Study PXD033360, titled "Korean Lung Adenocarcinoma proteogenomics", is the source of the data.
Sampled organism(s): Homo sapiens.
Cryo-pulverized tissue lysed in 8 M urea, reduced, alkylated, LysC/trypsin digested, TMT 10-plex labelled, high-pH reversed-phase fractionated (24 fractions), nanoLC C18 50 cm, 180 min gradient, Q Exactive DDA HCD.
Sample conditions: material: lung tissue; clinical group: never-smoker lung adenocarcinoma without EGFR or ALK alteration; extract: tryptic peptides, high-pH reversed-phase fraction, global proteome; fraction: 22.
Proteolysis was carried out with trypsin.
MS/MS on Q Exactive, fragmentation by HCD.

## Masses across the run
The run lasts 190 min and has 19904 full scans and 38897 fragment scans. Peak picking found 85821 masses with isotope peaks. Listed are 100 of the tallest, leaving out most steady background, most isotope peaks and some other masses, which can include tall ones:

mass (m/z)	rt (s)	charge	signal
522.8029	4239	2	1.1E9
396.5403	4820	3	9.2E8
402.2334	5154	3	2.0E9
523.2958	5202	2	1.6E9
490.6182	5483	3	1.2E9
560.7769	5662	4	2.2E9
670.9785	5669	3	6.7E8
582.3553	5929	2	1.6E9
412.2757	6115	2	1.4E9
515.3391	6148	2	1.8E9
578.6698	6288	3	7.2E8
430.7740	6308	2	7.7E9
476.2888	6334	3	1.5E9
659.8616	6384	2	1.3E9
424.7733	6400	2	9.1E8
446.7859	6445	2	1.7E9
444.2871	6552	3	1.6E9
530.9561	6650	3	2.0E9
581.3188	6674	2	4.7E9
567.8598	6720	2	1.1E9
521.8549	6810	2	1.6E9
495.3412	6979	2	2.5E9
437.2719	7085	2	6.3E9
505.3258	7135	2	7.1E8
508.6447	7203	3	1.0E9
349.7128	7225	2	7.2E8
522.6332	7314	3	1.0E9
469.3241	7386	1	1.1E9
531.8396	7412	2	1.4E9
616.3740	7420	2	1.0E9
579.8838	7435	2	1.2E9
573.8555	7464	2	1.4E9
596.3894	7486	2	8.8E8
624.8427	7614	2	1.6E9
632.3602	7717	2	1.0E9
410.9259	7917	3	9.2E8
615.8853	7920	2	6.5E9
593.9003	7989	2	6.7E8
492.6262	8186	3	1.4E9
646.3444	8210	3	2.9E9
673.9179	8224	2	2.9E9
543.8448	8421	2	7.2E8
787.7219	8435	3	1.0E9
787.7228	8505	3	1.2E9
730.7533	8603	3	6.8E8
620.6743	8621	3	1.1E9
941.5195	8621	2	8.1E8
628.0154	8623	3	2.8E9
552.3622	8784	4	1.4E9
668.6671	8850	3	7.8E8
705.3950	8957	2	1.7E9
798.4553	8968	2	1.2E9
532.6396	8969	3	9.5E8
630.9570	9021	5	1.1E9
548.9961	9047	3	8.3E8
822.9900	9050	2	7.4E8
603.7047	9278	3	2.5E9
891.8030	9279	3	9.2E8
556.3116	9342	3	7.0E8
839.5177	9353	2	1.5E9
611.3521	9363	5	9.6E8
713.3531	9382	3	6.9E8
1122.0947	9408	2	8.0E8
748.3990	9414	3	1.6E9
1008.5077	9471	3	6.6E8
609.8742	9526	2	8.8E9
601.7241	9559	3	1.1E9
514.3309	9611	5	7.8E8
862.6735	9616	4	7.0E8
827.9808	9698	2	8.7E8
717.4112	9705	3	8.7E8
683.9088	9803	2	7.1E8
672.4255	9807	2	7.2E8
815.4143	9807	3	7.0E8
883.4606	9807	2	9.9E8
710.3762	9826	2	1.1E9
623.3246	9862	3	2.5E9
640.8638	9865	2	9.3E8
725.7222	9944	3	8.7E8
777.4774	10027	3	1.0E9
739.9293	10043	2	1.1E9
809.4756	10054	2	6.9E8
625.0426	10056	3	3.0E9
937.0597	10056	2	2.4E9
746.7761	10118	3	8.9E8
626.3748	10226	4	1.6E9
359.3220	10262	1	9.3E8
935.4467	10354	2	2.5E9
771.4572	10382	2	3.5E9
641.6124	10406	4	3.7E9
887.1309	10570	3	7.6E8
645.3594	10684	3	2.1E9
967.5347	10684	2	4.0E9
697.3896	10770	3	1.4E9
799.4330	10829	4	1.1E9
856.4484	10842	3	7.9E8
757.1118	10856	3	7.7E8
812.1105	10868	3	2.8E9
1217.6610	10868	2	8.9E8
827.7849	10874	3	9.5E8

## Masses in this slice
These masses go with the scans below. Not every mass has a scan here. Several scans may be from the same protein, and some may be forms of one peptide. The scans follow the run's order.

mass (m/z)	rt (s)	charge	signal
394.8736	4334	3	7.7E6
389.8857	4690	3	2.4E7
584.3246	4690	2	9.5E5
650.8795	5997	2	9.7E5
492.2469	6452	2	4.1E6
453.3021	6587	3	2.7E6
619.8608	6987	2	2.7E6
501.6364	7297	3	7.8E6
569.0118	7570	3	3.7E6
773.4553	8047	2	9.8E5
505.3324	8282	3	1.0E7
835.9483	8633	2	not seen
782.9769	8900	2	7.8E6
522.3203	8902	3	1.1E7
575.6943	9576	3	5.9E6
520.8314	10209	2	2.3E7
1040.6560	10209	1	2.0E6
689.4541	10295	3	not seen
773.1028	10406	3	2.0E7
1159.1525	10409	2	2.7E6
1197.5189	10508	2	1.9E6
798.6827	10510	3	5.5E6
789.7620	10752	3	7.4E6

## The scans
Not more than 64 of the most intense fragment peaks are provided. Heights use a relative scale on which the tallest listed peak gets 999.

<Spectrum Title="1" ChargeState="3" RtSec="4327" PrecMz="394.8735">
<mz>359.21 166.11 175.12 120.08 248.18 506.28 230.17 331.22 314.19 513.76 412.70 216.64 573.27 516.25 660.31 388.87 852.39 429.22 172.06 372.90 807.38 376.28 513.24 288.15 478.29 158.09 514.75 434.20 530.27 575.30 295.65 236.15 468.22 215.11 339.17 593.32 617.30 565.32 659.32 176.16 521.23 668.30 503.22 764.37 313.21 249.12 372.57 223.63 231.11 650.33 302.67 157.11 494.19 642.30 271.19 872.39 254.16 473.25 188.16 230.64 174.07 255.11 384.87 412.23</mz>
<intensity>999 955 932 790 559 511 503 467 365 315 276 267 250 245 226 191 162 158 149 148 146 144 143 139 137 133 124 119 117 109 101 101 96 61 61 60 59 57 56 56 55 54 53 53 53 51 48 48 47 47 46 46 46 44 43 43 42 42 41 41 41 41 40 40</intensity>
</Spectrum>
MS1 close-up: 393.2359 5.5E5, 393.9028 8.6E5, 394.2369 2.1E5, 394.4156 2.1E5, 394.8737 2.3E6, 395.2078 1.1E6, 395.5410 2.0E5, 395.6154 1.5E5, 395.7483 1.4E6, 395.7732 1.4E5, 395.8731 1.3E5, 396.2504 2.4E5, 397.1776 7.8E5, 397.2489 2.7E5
Top hit: (tmt)-EFSGSDRR, probability 99%
Protein: SNW domain-containing protein 1 (SNW1, Q13573)
Labelled peaks: b1 359.21 | y2^2+ 166.11 | y1 175.12 | F immonium 120.08 | b2 506.28 | cleaved tag 230.17 | y2 331.22 | y2-NH3 314.19 | y7^2+ 412.70 | y5-NH3 573.27 | y4-NH3 516.25 | y6-NH3 660.31 | parent-H2O^3+ 388.87 | b6 852.39 | y3-NH3 429.22 | y7-NH3 807.38 | a2 478.29 | y1-NH3 158.09 | b3-H2O 575.30 | y5^2+ 295.65 | y3-NH3^2+ 215.11 | y6^2+ 339.17 | b3 593.32 | a3 565.32 | y6-H2O 659.32 | y2-H2O 313.21 | y3^2+ 223.63 | b4 650.33 | y1-H2O 157.11

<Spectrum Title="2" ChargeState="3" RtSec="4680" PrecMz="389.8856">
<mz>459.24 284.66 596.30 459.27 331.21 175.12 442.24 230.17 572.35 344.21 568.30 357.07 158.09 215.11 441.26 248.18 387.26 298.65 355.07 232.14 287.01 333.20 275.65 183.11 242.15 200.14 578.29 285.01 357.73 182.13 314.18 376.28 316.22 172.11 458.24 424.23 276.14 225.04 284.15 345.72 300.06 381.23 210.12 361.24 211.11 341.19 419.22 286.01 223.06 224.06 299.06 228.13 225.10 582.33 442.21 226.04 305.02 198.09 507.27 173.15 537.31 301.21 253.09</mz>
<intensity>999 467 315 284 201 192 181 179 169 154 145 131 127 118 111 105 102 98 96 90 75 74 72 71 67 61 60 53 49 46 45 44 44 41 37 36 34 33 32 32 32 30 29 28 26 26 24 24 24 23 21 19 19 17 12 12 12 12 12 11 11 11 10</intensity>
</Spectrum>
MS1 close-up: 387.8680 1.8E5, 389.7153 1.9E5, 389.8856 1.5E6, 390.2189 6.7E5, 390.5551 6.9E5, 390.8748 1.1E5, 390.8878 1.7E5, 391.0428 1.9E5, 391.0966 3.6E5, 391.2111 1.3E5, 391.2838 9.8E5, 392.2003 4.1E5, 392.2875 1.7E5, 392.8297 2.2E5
Top hit: (tmt)-NDHIQVGR, probability 99%
Protein: DnaJ homolog subfamily C member 10 (DNAJC10, Q8IXB1)
Labelled peaks: b2 459.24 | b3 596.30 | y4 459.27 | y3 331.21 | y1 175.12 | y4-NH3 442.24 | cleaved tag 230.17 | y5 572.35 | b1 344.21 | a3 568.30 | y1-NH3 158.09 | y2-NH3 215.11 | y4-H2O 441.26 | b3^2+ 298.65 | y2 232.14 | internal-IQ 242.15 | internal-QV-CO 200.14 | b3-H2O 578.29 | y3-NH3 314.18 | a1 316.22 | b5^2+ 419.22 | internal-QV 228.13 | internal-DH-CO 225.10 | b2-NH3 442.21 | internal-DH 253.09

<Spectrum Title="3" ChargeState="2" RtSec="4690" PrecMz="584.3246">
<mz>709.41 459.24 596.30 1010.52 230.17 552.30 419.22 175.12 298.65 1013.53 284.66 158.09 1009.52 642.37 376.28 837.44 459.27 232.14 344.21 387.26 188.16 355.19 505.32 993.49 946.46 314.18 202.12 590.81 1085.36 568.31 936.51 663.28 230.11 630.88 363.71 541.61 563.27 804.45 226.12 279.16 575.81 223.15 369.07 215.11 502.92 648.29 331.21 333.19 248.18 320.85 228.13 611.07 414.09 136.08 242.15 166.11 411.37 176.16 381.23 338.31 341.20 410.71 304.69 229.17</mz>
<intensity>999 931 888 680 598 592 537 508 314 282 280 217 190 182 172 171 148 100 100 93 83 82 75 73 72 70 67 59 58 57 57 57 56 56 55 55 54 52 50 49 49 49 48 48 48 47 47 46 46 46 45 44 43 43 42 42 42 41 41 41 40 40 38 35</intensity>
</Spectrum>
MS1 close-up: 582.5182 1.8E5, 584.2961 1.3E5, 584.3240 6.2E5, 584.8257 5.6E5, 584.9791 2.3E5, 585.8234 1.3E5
Same neutral mass as scan 2, at another charge and at about the same time. Shared peaks include scan 2's b1, b2, b3, b5^2+, y1, y2, y3 and y4.
Top hit: (tmt)-NDHIQVGR, probability 99%
Protein: DnaJ homolog subfamily C member 10 (DNAJC10, Q8IXB1)
Labelled peaks: y6 709.41 | b2 459.24 | b3 596.30 | cleaved tag 230.17 | b5^2+ 419.22 | y1 175.12 | y1-NH3 158.09 | b5 837.44 | y4 459.27 | y2 232.14 | b1 344.21 | b4^2+ 355.19 | y3-NH3 314.18 | a3 568.31 | b6 936.51 | parent-NH3^2+ 575.81 | y2-NH3 215.11 | y3 331.21 | internal-QV 228.13 | internal-IQ 242.15 | b5-NH3^2+ 410.71

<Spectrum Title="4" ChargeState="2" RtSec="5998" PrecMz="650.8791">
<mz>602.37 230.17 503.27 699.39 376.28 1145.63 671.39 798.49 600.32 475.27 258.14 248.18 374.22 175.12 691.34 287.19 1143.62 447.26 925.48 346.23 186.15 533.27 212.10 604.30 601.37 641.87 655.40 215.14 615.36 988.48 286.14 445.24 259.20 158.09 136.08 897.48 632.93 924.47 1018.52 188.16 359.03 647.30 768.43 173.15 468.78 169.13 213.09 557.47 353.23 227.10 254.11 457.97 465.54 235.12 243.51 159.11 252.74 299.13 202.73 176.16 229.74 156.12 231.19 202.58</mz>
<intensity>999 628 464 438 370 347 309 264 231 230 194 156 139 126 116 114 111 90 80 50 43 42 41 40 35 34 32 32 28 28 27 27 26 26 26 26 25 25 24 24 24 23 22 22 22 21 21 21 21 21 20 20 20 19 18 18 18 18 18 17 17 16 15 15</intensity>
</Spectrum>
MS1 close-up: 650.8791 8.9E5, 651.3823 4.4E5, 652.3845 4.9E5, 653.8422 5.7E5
Top hit: (tmt)-GSEPVPEK(tmt), probability 95%
Protein: Stromal membrane-associated protein 2 (SMAP2, Q8WU79)
Labelled peaks: y3 602.37 | cleaved tag 230.17 | b3 503.27 | b5 699.39 | y1 376.28 | a5 671.39 | y5 798.49 | b4 600.32 | a3 475.27 | b2 374.22 | b1 287.19 | b7 925.48 | a2 346.23 | parent-H2O^2+ 641.87 | a1 259.20 | internal-EP 227.10

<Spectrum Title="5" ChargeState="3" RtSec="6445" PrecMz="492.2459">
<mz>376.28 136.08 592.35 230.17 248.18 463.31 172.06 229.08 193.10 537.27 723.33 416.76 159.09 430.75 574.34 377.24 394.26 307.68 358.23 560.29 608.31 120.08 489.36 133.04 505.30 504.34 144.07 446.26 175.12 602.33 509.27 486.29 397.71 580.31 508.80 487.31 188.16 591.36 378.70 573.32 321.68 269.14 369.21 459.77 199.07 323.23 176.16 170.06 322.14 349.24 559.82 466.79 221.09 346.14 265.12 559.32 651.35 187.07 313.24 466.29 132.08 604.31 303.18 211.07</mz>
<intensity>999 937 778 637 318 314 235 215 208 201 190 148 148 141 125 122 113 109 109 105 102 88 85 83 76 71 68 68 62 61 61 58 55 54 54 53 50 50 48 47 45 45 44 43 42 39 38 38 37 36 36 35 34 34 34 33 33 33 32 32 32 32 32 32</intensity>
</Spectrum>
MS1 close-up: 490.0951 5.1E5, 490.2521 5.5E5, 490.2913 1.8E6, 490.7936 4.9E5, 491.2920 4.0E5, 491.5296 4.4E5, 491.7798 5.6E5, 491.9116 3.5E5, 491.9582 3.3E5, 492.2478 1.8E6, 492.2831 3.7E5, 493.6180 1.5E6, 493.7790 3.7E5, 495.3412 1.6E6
Top hit: (tmt)-FC(cam)ADC(cam)QSK(tmt) selected as M+1, probability 99%
Protein: Stromal membrane-associated protein 2 (SMAP2, Q8WU79)
Labelled peaks: y1 376.28 | cleaved tag 230.17 | y2 463.31 | b2 537.27 | b4 723.33 | y3-NH3 574.34 | b1 377.24 | b3 608.31 | F immonium 120.08 | C(cam) immonium 133.04 | a2 509.27 | a3 580.31 | y3 591.36 | a1 349.24

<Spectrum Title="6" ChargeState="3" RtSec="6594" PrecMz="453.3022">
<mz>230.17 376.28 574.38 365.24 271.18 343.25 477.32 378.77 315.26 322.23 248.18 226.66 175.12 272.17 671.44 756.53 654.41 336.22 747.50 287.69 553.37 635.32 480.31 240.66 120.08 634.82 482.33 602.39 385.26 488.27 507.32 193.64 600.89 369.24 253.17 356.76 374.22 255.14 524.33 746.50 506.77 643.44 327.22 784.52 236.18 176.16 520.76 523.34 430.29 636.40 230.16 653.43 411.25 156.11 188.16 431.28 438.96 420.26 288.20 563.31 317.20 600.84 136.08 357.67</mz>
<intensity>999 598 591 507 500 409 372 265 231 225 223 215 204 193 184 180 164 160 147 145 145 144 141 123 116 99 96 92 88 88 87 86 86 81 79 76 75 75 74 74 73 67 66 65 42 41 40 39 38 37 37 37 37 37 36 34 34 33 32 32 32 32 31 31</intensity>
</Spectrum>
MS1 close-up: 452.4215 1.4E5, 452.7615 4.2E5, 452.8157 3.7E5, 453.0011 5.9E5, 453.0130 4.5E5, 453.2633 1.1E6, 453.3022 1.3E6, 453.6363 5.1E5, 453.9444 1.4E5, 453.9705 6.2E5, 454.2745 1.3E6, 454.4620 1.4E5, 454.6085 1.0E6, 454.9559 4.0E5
Top hit: (tmt)-RLATLPTK(tmt), probability 98%
Protein: Phosphatidylinositol 4-kinase beta (PI4KB, Q9UBF8)
Labelled peaks: cleaved tag 230.17 | y1 376.28 | y3 574.38 | y2 477.32 | b4 671.44 | a5 756.53 | b4-NH3 654.41 | b4^2+ 336.22 | y3^2+ 287.69 | b3-NH3 553.37 | b2-NH3 482.33 | b1^2+ 193.64 | a4 643.44 | b4-H2O^2+ 327.22 | b5 784.52 | y2-H2O^2+ 230.16 | b4-H2O 653.43

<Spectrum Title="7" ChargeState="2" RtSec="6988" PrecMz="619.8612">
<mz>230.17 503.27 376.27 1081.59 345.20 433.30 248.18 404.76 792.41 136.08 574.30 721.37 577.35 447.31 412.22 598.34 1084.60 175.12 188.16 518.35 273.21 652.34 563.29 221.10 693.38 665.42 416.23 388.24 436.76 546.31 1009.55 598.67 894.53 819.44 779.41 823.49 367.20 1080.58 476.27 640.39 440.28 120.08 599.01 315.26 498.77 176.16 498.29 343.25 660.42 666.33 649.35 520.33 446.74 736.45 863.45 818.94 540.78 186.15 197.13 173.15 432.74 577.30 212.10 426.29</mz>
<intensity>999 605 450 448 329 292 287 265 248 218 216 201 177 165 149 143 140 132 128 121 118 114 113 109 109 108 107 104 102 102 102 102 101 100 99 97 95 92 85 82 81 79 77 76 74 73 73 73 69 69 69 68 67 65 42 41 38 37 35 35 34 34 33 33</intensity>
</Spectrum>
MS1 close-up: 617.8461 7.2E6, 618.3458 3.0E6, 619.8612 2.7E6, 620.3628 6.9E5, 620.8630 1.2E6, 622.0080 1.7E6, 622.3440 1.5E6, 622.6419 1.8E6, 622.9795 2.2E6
Top hit: (tmt)-DASAFAAK(tmt), probability 99%
Protein: Peroxisomal membrane protein 2 (PXMP2, Q9NR77)
Labelled peaks: cleaved tag 230.17 | b3 503.27 | y1 376.27 | b1 345.20 | b6 792.41 | b4 574.30 | b5 721.37 | y2 447.31 | y3 518.35 | a5 693.38 | y4 665.42 | b2 416.23 | a2 388.24 | a4 546.31 | y7 894.53 | y6 823.49 | F immonium 120.08 | y5 736.45 | b7 863.45

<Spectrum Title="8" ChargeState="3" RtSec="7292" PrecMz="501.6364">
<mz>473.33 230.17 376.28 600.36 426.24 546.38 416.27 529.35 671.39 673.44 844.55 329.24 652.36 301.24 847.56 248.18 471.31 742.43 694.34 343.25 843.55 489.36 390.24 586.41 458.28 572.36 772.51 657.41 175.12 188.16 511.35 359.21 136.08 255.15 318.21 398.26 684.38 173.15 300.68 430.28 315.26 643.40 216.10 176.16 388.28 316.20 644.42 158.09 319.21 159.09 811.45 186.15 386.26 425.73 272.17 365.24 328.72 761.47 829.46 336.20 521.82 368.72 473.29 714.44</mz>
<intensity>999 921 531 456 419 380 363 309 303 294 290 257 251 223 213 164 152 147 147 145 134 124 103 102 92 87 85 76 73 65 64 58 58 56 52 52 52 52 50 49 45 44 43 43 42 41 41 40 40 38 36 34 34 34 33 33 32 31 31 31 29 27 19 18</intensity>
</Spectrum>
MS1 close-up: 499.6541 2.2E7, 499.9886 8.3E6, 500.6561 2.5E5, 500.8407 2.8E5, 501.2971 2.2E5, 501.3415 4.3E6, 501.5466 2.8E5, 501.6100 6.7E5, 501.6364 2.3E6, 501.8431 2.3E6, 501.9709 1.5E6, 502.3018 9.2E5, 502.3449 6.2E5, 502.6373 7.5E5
Top hit: (tmt)-IQEAASQGLK(tmt), probability 99%
Protein: Raftlin (RFTN1, Q14699)
Labelled peaks: cleaved tag 230.17 | y1 376.28 | b3 600.36 | y3 546.38 | y3-NH3 529.35 | b4 671.39 | b2 471.31 | b5 742.43 | b1 343.25 | y2 489.36 | a3 572.36 | y4-NH3 657.41 | a1 315.26 | a4 643.40 | b6-H2O 811.45 | y5 761.47 | b6 829.46 | a5 714.44

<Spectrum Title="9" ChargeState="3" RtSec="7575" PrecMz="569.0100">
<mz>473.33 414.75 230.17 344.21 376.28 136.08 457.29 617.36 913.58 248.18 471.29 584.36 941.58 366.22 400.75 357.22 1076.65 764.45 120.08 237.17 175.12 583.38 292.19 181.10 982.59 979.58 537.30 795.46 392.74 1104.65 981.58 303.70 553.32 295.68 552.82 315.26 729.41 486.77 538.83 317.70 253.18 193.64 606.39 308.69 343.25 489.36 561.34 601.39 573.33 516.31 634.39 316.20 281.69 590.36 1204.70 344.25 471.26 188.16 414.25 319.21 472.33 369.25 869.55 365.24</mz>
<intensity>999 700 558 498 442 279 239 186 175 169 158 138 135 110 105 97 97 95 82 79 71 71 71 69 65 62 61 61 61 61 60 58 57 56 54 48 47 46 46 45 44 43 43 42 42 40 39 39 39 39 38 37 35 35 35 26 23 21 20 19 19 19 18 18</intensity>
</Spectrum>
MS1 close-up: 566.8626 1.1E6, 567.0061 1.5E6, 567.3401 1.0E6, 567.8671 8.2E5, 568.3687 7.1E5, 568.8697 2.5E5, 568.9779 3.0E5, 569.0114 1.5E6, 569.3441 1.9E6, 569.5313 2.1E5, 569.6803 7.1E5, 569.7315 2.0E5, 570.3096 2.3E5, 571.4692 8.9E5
Top hit: (tmt)-RFTPPIYQPK(tmt), probability 99%
Protein: Large ribosomal subunit protein mL45 (MRPL45, Q9BRJ2)
Labelled peaks: y2 473.33 | b5^2+ 414.75 | cleaved tag 230.17 | y1 376.28 | Y immonium 136.08 | b3-NH3 617.36 | a6 913.58 | b6^2+ 471.29 | y3-NH3 584.36 | b6 941.58 | b4^2+ 366.22 | b4-H2O^2+ 357.22 | a7 1076.65 | y4 764.45 | F immonium 120.08 | y2^2+ 237.17 | y3-H2O 583.38 | b7 1104.65 | b7^2+ 13C 553.32 | b7^2+ 552.82 | b3^2+ 317.70 | b1^2+ 193.64 | a3 606.39 | b3-H2O^2+ 308.69 | y3 601.39 | b2-NH3 516.31 | b3 634.39 | internal-PPIY 471.26

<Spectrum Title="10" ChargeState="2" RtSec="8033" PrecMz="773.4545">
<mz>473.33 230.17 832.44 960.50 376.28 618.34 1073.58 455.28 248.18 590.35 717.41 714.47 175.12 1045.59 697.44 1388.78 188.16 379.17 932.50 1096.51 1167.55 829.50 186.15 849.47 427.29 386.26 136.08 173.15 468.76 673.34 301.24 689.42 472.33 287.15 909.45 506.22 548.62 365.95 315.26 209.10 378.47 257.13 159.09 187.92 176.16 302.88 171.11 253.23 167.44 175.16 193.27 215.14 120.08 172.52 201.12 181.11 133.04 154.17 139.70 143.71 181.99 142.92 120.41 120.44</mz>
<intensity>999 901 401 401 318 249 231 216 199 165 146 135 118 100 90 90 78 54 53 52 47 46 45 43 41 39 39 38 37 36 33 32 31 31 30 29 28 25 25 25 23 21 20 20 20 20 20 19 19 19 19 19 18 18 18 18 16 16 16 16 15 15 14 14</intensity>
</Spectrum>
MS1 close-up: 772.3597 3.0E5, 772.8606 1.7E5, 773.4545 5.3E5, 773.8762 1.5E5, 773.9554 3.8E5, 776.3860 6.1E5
Top hit: (tmt)-PQYVDQIPK(tmt), probability 99%
Protein: ATP-binding cassette sub-family E member 1 (ABCE1, P61221)
Labelled peaks: y2 473.33 | cleaved tag 230.17 | b5 832.44 | b6 960.50 | y1 376.28 | b3 618.34 | b7 1073.58 | b2 455.28 | a3 590.35 | b4 717.41 | y4 714.47 | a7 1045.59 | y4-NH3 697.44 | a6 932.50 | y5 829.50 | a2 427.29 | Y immonium 136.08 | a4 689.42 | internal-QYVD 506.22

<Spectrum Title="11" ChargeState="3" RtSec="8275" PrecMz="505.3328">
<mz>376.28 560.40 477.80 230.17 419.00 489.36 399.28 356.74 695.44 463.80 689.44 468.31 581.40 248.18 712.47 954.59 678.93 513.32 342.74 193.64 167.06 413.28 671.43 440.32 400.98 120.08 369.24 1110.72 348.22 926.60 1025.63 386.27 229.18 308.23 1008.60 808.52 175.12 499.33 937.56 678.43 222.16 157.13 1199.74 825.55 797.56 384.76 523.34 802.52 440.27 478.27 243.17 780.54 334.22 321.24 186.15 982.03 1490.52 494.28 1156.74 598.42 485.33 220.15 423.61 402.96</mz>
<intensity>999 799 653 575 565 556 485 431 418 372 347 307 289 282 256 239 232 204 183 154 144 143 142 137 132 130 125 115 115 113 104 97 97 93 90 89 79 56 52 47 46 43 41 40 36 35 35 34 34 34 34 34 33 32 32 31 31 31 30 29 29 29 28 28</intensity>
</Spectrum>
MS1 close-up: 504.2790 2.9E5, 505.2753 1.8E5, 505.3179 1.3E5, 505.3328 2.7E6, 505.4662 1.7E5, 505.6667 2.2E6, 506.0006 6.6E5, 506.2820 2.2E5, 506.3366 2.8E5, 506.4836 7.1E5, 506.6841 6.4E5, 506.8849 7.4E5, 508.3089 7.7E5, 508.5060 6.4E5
Top hit: (tmt)-RVLNLEALK(tmt), probability 99%
Protein: DENN domain-containing protein 10 (DENND10, Q8TCE6) (or a close relative)
Labelled peaks: y1 376.28 | y3 560.40 | b6^2+ 477.80 | cleaved tag 230.17 | y2 489.36 | b4^2+ 356.74 | b4-NH3 695.44 | y4 689.44 | b2-NH3 468.31 | b3-NH3 581.40 | b4 712.47 | b6 954.59 | b7^2+ 513.32 | b1^2+ 193.64 | b5^2+ 413.28 | y4-H2O 671.43 | b4-NH3^2+ 348.22 | a6 926.60 | b7 1025.63 | b1 386.27 | b7-NH3 1008.60 | b5-NH3 808.52 | parent-H2O^3+ 499.33 | b6-NH3 937.56 | b5 825.55 | a5 797.56 | y5 802.52 | b2^2+ 243.17 | b3 598.42

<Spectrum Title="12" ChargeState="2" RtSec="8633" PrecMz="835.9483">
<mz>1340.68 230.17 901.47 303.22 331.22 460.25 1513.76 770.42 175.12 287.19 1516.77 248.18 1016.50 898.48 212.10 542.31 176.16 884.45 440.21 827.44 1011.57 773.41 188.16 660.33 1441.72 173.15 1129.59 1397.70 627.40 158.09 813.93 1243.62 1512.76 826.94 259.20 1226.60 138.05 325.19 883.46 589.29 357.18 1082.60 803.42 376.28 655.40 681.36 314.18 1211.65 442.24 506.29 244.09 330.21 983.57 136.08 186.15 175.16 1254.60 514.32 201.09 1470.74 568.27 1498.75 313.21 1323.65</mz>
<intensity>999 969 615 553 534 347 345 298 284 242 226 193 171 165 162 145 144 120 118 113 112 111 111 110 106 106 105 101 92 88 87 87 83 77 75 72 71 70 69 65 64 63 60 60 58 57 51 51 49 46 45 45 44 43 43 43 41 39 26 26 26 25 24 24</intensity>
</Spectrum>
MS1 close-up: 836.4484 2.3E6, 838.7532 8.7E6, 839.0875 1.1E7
Top hit: (tmt)-TPNIDQLAEEGVR, probability 99%
Protein: Arylsulfatase D (ARSD, P51689)
Labelled peaks: b10 1340.68 | cleaved tag 230.17 | y8 901.47 | a1 303.22 | b1 331.22 | y4 460.25 | b5 770.42 | y1 175.12 | y9 1016.50 | b6 898.48 | internal-PN 212.10 | b3 542.31 | y8-NH3 884.45 | internal-PNID 440.21 | parent-NH3^2+ 827.44 | b7 1011.57 | y7 773.41 | y6 660.33 | y10 1129.59 | b11 1397.70 | a4 627.40 | y1-NH3 158.09 | y11 1243.62 | parent-H2O^2+ 826.94 | y11-NH3 1226.60 | internal-PNI 325.19 | y8-H2O 883.46 | y5 589.29 | internal-IDQ 357.18 | b8 1082.60 | b4 655.40 | internal-PNIDQL 681.36 | y3-NH3 314.18 | b9 1211.65 | y4-H2O 442.24 | internal-DQ 244.09 | a7 983.57 | a3 514.32 | internal-AE 201.09 | internal-PNIDQ 568.27 | b10-NH3 1323.65

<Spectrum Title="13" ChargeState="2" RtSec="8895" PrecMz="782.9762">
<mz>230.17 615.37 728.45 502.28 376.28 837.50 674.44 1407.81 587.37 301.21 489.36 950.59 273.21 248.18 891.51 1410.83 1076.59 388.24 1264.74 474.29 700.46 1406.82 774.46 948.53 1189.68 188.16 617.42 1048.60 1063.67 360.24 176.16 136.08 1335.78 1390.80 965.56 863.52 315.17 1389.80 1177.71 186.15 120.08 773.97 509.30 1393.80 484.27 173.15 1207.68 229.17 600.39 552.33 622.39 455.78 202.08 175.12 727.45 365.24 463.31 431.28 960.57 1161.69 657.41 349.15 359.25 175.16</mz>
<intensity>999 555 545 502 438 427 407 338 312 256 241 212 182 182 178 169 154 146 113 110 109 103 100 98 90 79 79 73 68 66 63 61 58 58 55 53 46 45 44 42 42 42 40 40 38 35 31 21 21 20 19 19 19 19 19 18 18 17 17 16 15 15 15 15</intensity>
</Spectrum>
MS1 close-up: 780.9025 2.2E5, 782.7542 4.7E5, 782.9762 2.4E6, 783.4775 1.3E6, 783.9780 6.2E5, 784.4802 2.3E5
Top hit: (tmt)-ASNLLYGQLK(tmt), probability 99%
Protein: DnaJ homolog subfamily C member 10 (DNAJC10, Q8IXB1)
Labelled peaks: cleaved tag 230.17 | b4 615.37 | b5 728.45 | b3 502.28 | y1 376.28 | y5 837.50 | y4 674.44 | a4 587.37 | b1 301.21 | y2 489.36 | y6 950.59 | a1 273.21 | b6 891.51 | b8 1076.59 | b2 388.24 | y9 1264.74 | a3 474.29 | a5 700.46 | parent-NH3^2+ 774.46 | b7 948.53 | b9 1189.68 | y3 617.42 | a8 1048.60 | y7 1063.67 | a2 360.24 | Y immonium 136.08 | a6 863.52 | internal-SNL 315.17 | y8 1177.71 | parent-H2O^2+ 773.97 | b3-H2O 484.27 | y3-NH3 600.39 | internal-SN 202.08 | a9 1161.69 | y4-NH3 657.41 | internal-YGQ 349.15 | y1-NH3 359.25

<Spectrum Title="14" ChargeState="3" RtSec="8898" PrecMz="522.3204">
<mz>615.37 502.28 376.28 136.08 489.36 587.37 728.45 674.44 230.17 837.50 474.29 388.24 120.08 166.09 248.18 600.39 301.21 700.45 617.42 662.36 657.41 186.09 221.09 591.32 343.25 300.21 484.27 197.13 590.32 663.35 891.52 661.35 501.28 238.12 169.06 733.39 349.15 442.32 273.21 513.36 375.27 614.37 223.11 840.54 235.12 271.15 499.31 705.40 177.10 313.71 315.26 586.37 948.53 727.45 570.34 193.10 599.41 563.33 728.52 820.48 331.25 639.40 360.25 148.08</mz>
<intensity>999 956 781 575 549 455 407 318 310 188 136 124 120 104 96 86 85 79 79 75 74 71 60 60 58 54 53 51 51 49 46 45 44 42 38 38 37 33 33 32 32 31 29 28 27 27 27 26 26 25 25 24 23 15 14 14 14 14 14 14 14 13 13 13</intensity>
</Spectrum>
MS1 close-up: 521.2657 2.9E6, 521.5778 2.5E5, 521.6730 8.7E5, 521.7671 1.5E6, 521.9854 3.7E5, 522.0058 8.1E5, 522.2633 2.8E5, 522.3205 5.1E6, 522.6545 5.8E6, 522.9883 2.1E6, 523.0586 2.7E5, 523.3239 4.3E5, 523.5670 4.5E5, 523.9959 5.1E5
Same neutral mass as scan 13, at another charge and at about the same time. Shared peaks include scan 13's b5, b6, b7, y1, y2, y3, y4 and y5.
Top hit: (tmt)-ASNLLYGQLK(tmt), probability 99%
Protein: DnaJ homolog subfamily C member 10 (DNAJC10, Q8IXB1)
Labelled peaks: b4 615.37 | b3 502.28 | y1 376.28 | Y immonium 136.08 | y2 489.36 | a4 587.37 | b5 728.45 | y4 674.44 | cleaved tag 230.17 | y5 837.50 | a3 474.29 | b2 388.24 | y3-NH3 600.39 | b1 301.21 | a5 700.45 | y3 617.42 | y4-NH3 657.41 | internal-GQ 186.09 | internal-YG 221.09 | b3-H2O 484.27 | b6 891.52 | internal-YGQ 349.15 | a1 273.21 | b7 948.53 | internal-YG-CO 193.10 | y3-H2O 599.41 | y5-NH3 820.48 | a2 360.25

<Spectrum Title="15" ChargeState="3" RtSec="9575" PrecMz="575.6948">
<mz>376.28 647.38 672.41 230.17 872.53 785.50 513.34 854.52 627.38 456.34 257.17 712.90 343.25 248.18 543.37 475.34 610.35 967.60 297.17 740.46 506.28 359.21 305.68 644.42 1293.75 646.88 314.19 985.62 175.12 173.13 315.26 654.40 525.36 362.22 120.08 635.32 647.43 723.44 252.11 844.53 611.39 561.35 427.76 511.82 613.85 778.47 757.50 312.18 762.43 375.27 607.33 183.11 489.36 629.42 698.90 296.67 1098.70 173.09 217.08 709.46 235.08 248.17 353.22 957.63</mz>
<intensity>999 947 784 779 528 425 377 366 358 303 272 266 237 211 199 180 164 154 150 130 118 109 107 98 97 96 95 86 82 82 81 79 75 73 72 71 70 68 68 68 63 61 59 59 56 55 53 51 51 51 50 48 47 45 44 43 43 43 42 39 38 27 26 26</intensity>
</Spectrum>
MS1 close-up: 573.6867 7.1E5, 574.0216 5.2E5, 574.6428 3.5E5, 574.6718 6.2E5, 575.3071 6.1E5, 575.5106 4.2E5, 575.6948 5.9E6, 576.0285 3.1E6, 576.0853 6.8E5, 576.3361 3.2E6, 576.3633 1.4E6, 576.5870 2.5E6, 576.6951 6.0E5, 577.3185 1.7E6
Top hit: (tmt)-LISELSLLNHK(tmt), probability 99%
Protein: Phosphatidylinositol 4-kinase beta (PI4KB, Q9UBF8)
Labelled peaks: y1 376.28 | b4 672.41 | cleaved tag 230.17 | b6 872.53 | b5 785.50 | y2 513.34 | b6-H2O 854.52 | y3 627.38 | b2 456.34 | y2^2+ 257.17 | b1 343.25 | b3 543.37 | y3-NH3 610.35 | b7-H2O 967.60 | y4 740.46 | y3-NH3^2+ 305.68 | a4 644.42 | y3^2+ 314.19 | b7 985.62 | a1 315.26 | b4-H2O 654.40 | b3-H2O 525.36 | y4-NH3^2+ 362.22 | y4-NH3 723.44 | internal-NH 252.11 | a6 844.53 | a5 757.50 | b8 1098.70 | internal-SE 217.08

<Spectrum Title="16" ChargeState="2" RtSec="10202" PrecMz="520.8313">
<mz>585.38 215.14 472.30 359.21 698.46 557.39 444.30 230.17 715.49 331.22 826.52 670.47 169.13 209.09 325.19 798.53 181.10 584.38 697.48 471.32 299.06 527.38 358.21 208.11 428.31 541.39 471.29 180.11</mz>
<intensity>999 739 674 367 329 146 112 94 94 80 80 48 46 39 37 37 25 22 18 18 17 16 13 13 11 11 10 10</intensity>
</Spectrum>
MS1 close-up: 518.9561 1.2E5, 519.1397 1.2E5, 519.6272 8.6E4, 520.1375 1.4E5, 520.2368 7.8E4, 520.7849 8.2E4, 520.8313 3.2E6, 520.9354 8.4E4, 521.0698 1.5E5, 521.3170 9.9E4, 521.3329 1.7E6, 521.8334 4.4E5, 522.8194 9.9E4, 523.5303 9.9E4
Top hit: (tmt)-ELLLQPV, probability 95%
Protein: Actin-related protein 2/3 complex subunit 4 (ARPC4, P59998)
Labelled peaks: b3 585.38 | y2 215.14 | b2 472.30 | b1 359.21 | b4 698.46 | a3 557.39 | a2 444.30 | cleaved tag 230.17 | a1 331.22 | b5 826.52 | a4 670.47 | y3-H2O 325.19 | a5 798.53

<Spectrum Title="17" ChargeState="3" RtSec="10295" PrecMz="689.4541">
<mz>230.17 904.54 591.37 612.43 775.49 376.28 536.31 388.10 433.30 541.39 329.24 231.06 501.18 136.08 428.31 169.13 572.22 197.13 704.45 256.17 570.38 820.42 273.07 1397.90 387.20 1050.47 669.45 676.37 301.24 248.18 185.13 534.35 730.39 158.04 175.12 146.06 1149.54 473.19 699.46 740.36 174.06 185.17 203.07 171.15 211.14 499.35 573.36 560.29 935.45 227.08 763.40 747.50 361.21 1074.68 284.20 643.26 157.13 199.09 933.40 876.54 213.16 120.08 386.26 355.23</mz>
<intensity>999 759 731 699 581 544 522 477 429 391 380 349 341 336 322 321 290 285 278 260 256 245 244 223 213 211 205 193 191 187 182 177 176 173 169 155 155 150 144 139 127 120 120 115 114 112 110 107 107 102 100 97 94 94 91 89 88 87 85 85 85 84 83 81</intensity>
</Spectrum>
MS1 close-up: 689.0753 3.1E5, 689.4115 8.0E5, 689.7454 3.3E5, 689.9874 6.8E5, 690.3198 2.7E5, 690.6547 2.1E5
Top hit: (tmt)-VGLAVPILSTVAALRK(tmt), probability 90%
Protein: Ubiquitin carboxyl-terminal hydrolase 43 (USP43, Q70EL4)
Labelled peaks: cleaved tag 230.17 | y1 376.28 | b1 329.24 | b4 570.38 | y11 1397.90 | b5 669.45 | a1 301.24 | y11^2+ 699.46 | b3 499.35 | y8 1074.68 | b2 386.26

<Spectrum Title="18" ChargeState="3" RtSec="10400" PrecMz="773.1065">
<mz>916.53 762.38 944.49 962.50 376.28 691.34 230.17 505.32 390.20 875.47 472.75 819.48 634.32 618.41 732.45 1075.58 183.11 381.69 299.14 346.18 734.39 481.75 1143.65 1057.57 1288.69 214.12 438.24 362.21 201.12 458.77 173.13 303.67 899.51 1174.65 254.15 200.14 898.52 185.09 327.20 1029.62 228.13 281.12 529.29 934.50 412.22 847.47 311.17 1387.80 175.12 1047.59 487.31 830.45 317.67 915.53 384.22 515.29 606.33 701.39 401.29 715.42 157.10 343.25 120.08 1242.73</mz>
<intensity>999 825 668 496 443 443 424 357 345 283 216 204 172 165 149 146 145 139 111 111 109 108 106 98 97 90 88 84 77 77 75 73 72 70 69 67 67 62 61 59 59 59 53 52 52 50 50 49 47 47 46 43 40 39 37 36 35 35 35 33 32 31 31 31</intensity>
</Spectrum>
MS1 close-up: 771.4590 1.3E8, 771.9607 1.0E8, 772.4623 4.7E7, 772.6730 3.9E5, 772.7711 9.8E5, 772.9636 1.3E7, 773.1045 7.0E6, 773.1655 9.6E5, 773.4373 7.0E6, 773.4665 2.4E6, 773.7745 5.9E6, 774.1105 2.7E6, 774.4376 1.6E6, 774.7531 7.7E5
Top hit: (tmt)-C(cam)PFGALSIVNLPSNLEK(tmt), probability 99%
Protein: ATP-binding cassette sub-family E member 1 (ABCE1, P61221)
Labelled peaks: y6 916.53 | b5 762.38 | b7-H2O 944.49 | b7 962.50 | y1 376.28 | b4 691.34 | cleaved tag 230.17 | y2 505.32 | b1 390.20 | b6 875.47 | y5 819.48 | b3 634.32 | y3 618.41 | y4 732.45 | b8 1075.58 | internal-LS-H2O 183.11 | internal-PSN 299.14 | a5 734.39 | y8 1143.65 | b8-H2O 1057.57 | b10 1288.69 | internal-VN 214.12 | a1 362.21 | internal-LS 201.12 | y6^2+ 458.77 | internal-LS-CO 173.13 | y6-NH3 899.51 | b9 1174.65 | internal-NL-CO 200.14 | y6-H2O 898.52 | internal-PS 185.09 | internal-IVN 327.20 | y7 1029.62 | internal-NL 228.13 | internal-PSN-H2O 281.12 | a7 934.50 | internal-NLPS 412.22 | a6 847.47 | a8 1047.59 | y2-H2O 487.31 | a3 606.33 | y4-NH3 715.42 | internal-PS-CO 157.10 | F immonium 120.08 | y9 1242.73

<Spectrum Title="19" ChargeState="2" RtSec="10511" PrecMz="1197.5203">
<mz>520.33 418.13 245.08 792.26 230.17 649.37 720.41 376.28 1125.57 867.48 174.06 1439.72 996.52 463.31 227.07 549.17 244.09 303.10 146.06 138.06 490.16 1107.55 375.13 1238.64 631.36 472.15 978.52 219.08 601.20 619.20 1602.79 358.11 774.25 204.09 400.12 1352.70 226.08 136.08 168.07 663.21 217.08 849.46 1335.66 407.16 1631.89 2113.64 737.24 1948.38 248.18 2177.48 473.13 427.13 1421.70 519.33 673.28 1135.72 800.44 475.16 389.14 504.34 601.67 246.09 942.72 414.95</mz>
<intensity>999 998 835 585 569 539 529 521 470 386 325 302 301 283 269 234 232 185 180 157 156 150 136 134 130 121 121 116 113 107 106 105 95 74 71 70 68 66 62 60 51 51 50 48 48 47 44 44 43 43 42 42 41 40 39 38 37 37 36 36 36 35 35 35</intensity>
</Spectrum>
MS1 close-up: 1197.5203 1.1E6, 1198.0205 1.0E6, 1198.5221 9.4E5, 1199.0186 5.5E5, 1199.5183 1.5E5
Top hit: (ac)-MEDMNEYSNIEEFAEGSK(tmt), probability 99%
Protein: Heterogeneous nuclear ribonucleoprotein D-like (HNRNPDL, O14979)
Labelled peaks: y3 520.33 | b3 418.13 | internal-ED 245.08 | b6 792.26 | cleaved tag 230.17 | y4 649.37 | y5 720.41 | y1 376.28 | y8 1125.57 | y6 867.48 | b1 174.06 | y11 1439.72 | y7 996.52 | y2 463.31 | internal-ED-H2O 227.07 | b4 549.17 | internal-NE 244.09 | b2 303.10 | a1 146.06 | internal-EDMN 490.16 | y8-H2O 1107.55 | internal-MNE 375.13 | y9 1238.64 | y4-H2O 631.36 | y7-H2O 978.52 | y12 1602.79 | b6-H2O 774.25 | b3-H2O 400.12 | y10 1352.70 | internal-NE-H2O 226.08 | Y immonium 136.08 | b5 663.21 | internal-ED-CO 217.08 | y6-H2O 849.46 | y10-NH3 1335.66 | internal-NEY 407.16 | y11-H2O 1421.70 | internal-NEY-H2O 389.14 | internal-MN 246.09

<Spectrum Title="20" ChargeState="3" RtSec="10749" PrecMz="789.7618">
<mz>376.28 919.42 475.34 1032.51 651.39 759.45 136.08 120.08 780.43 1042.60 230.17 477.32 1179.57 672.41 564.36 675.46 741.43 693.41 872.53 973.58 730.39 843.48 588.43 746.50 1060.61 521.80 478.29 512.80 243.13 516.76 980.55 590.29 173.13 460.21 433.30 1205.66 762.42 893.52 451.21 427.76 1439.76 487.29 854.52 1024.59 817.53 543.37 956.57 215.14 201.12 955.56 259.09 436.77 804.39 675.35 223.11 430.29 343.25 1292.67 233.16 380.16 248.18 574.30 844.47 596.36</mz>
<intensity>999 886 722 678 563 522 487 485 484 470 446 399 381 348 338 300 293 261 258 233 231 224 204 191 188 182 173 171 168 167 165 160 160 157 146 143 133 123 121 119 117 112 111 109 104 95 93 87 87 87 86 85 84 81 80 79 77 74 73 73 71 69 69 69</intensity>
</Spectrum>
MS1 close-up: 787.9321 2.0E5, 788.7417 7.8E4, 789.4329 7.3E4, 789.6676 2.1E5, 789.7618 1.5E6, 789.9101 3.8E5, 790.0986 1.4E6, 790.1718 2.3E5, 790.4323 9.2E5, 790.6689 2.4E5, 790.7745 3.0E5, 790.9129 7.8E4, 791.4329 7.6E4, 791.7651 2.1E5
Top hit: (tmt)-ETNTEDLFLEEAASLVK(tmt), probability 99%
Protein: Protein WWC3 (WWC3, Q9ULE0)
Labelled peaks: y1 376.28 | b6 919.42 | y2 475.34 | b7 1032.51 | F immonium 120.08 | cleaved tag 230.17 | b8 1179.57 | y4 675.46 | y3 588.43 | y5 746.50 | y6 817.53 | b5 804.39 | b4 675.35 | b9 1292.67 | b3 574.30

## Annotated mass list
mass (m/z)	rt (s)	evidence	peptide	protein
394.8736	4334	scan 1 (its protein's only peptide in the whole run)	(tmt)-EFSGSDRR	SNW1 (rests on one peptide)
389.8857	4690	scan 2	(tmt)-NDHIQVGR	DNAJC10
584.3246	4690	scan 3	(tmt)-NDHIQVGR	DNAJC10
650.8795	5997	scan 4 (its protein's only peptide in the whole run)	(tmt)-GSEPVPEK(tmt)	SMAP2 (rests on one peptide)
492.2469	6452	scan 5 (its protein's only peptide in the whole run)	(tmt)-FC(cam)ADC(cam)QSK(tmt) selected as M+1	SMAP2 (rests on one peptide)
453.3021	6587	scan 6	(tmt)-RLATLPTK(tmt)	PI4KB
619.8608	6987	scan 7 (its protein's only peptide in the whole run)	(tmt)-DASAFAAK(tmt)	PXMP2 (rests on one peptide)
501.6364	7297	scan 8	(tmt)-IQEAASQGLK(tmt)	RFTN1
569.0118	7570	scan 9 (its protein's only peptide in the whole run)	(tmt)-RFTPPIYQPK(tmt)	MRPL45 (rests on one peptide)
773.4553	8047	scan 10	(tmt)-PQYVDQIPK(tmt)	ABCE1
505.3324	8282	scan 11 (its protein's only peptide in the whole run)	(tmt)-RVLNLEALK(tmt)	DENND10 (or a close relative) (rests on one peptide)
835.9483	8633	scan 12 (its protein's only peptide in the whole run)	(tmt)-TPNIDQLAEEGVR	ARSD (rests on one peptide)
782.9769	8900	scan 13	(tmt)-ASNLLYGQLK(tmt)	DNAJC10
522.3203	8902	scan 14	(tmt)-ASNLLYGQLK(tmt)	DNAJC10
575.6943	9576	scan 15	(tmt)-LISELSLLNHK(tmt)	PI4KB
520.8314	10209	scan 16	(tmt)-ELLLQPV	ARPC4
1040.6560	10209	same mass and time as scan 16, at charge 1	(tmt)-ELLLQPV	ARPC4
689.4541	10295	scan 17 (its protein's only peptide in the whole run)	(tmt)-VGLAVPILSTVAALRK(tmt)	USP43 (rests on one peptide)
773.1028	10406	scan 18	(tmt)-C(cam)PFGALSIVNLPSNLEK(tmt)	ABCE1
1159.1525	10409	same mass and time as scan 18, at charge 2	(tmt)-C(cam)PFGALSIVNLPSNLEK(tmt)	ABCE1
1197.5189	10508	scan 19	(ac)-MEDMNEYSNIEEFAEGSK(tmt)	HNRNPDL
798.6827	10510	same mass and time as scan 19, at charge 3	(ac)-MEDMNEYSNIEEFAEGSK(tmt)	HNRNPDL
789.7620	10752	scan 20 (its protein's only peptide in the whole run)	(tmt)-ETNTEDLFLEEAASLVK(tmt)	WWC3 (rests on one peptide)

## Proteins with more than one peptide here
- Scans 2, 3, 13 and 14: 2 peptides of DnaJ homolog subfamily C member 10 (DNAJC10, Q8IXB1). These scans cover residues 393-400 and 493-502 of its 793 residues.
- Scans 4 and 5: 2 peptides of Stromal membrane-associated protein 2 (SMAP2, Q8WU79). These scans cover residues 27-34 and 144-151 of its 429 residues.
- Scans 6 and 15: 2 peptides of Phosphatidylinositol 4-kinase beta (PI4KB, Q9UBF8). These scans cover residues 338-345 and 352-362 of its 816 residues.
- Scans 10 and 18: 2 peptides of ATP-binding cassette sub-family E member 1 (ABCE1, P61221). These scans cover residues 65-81 and 170-178 of its 599 residues.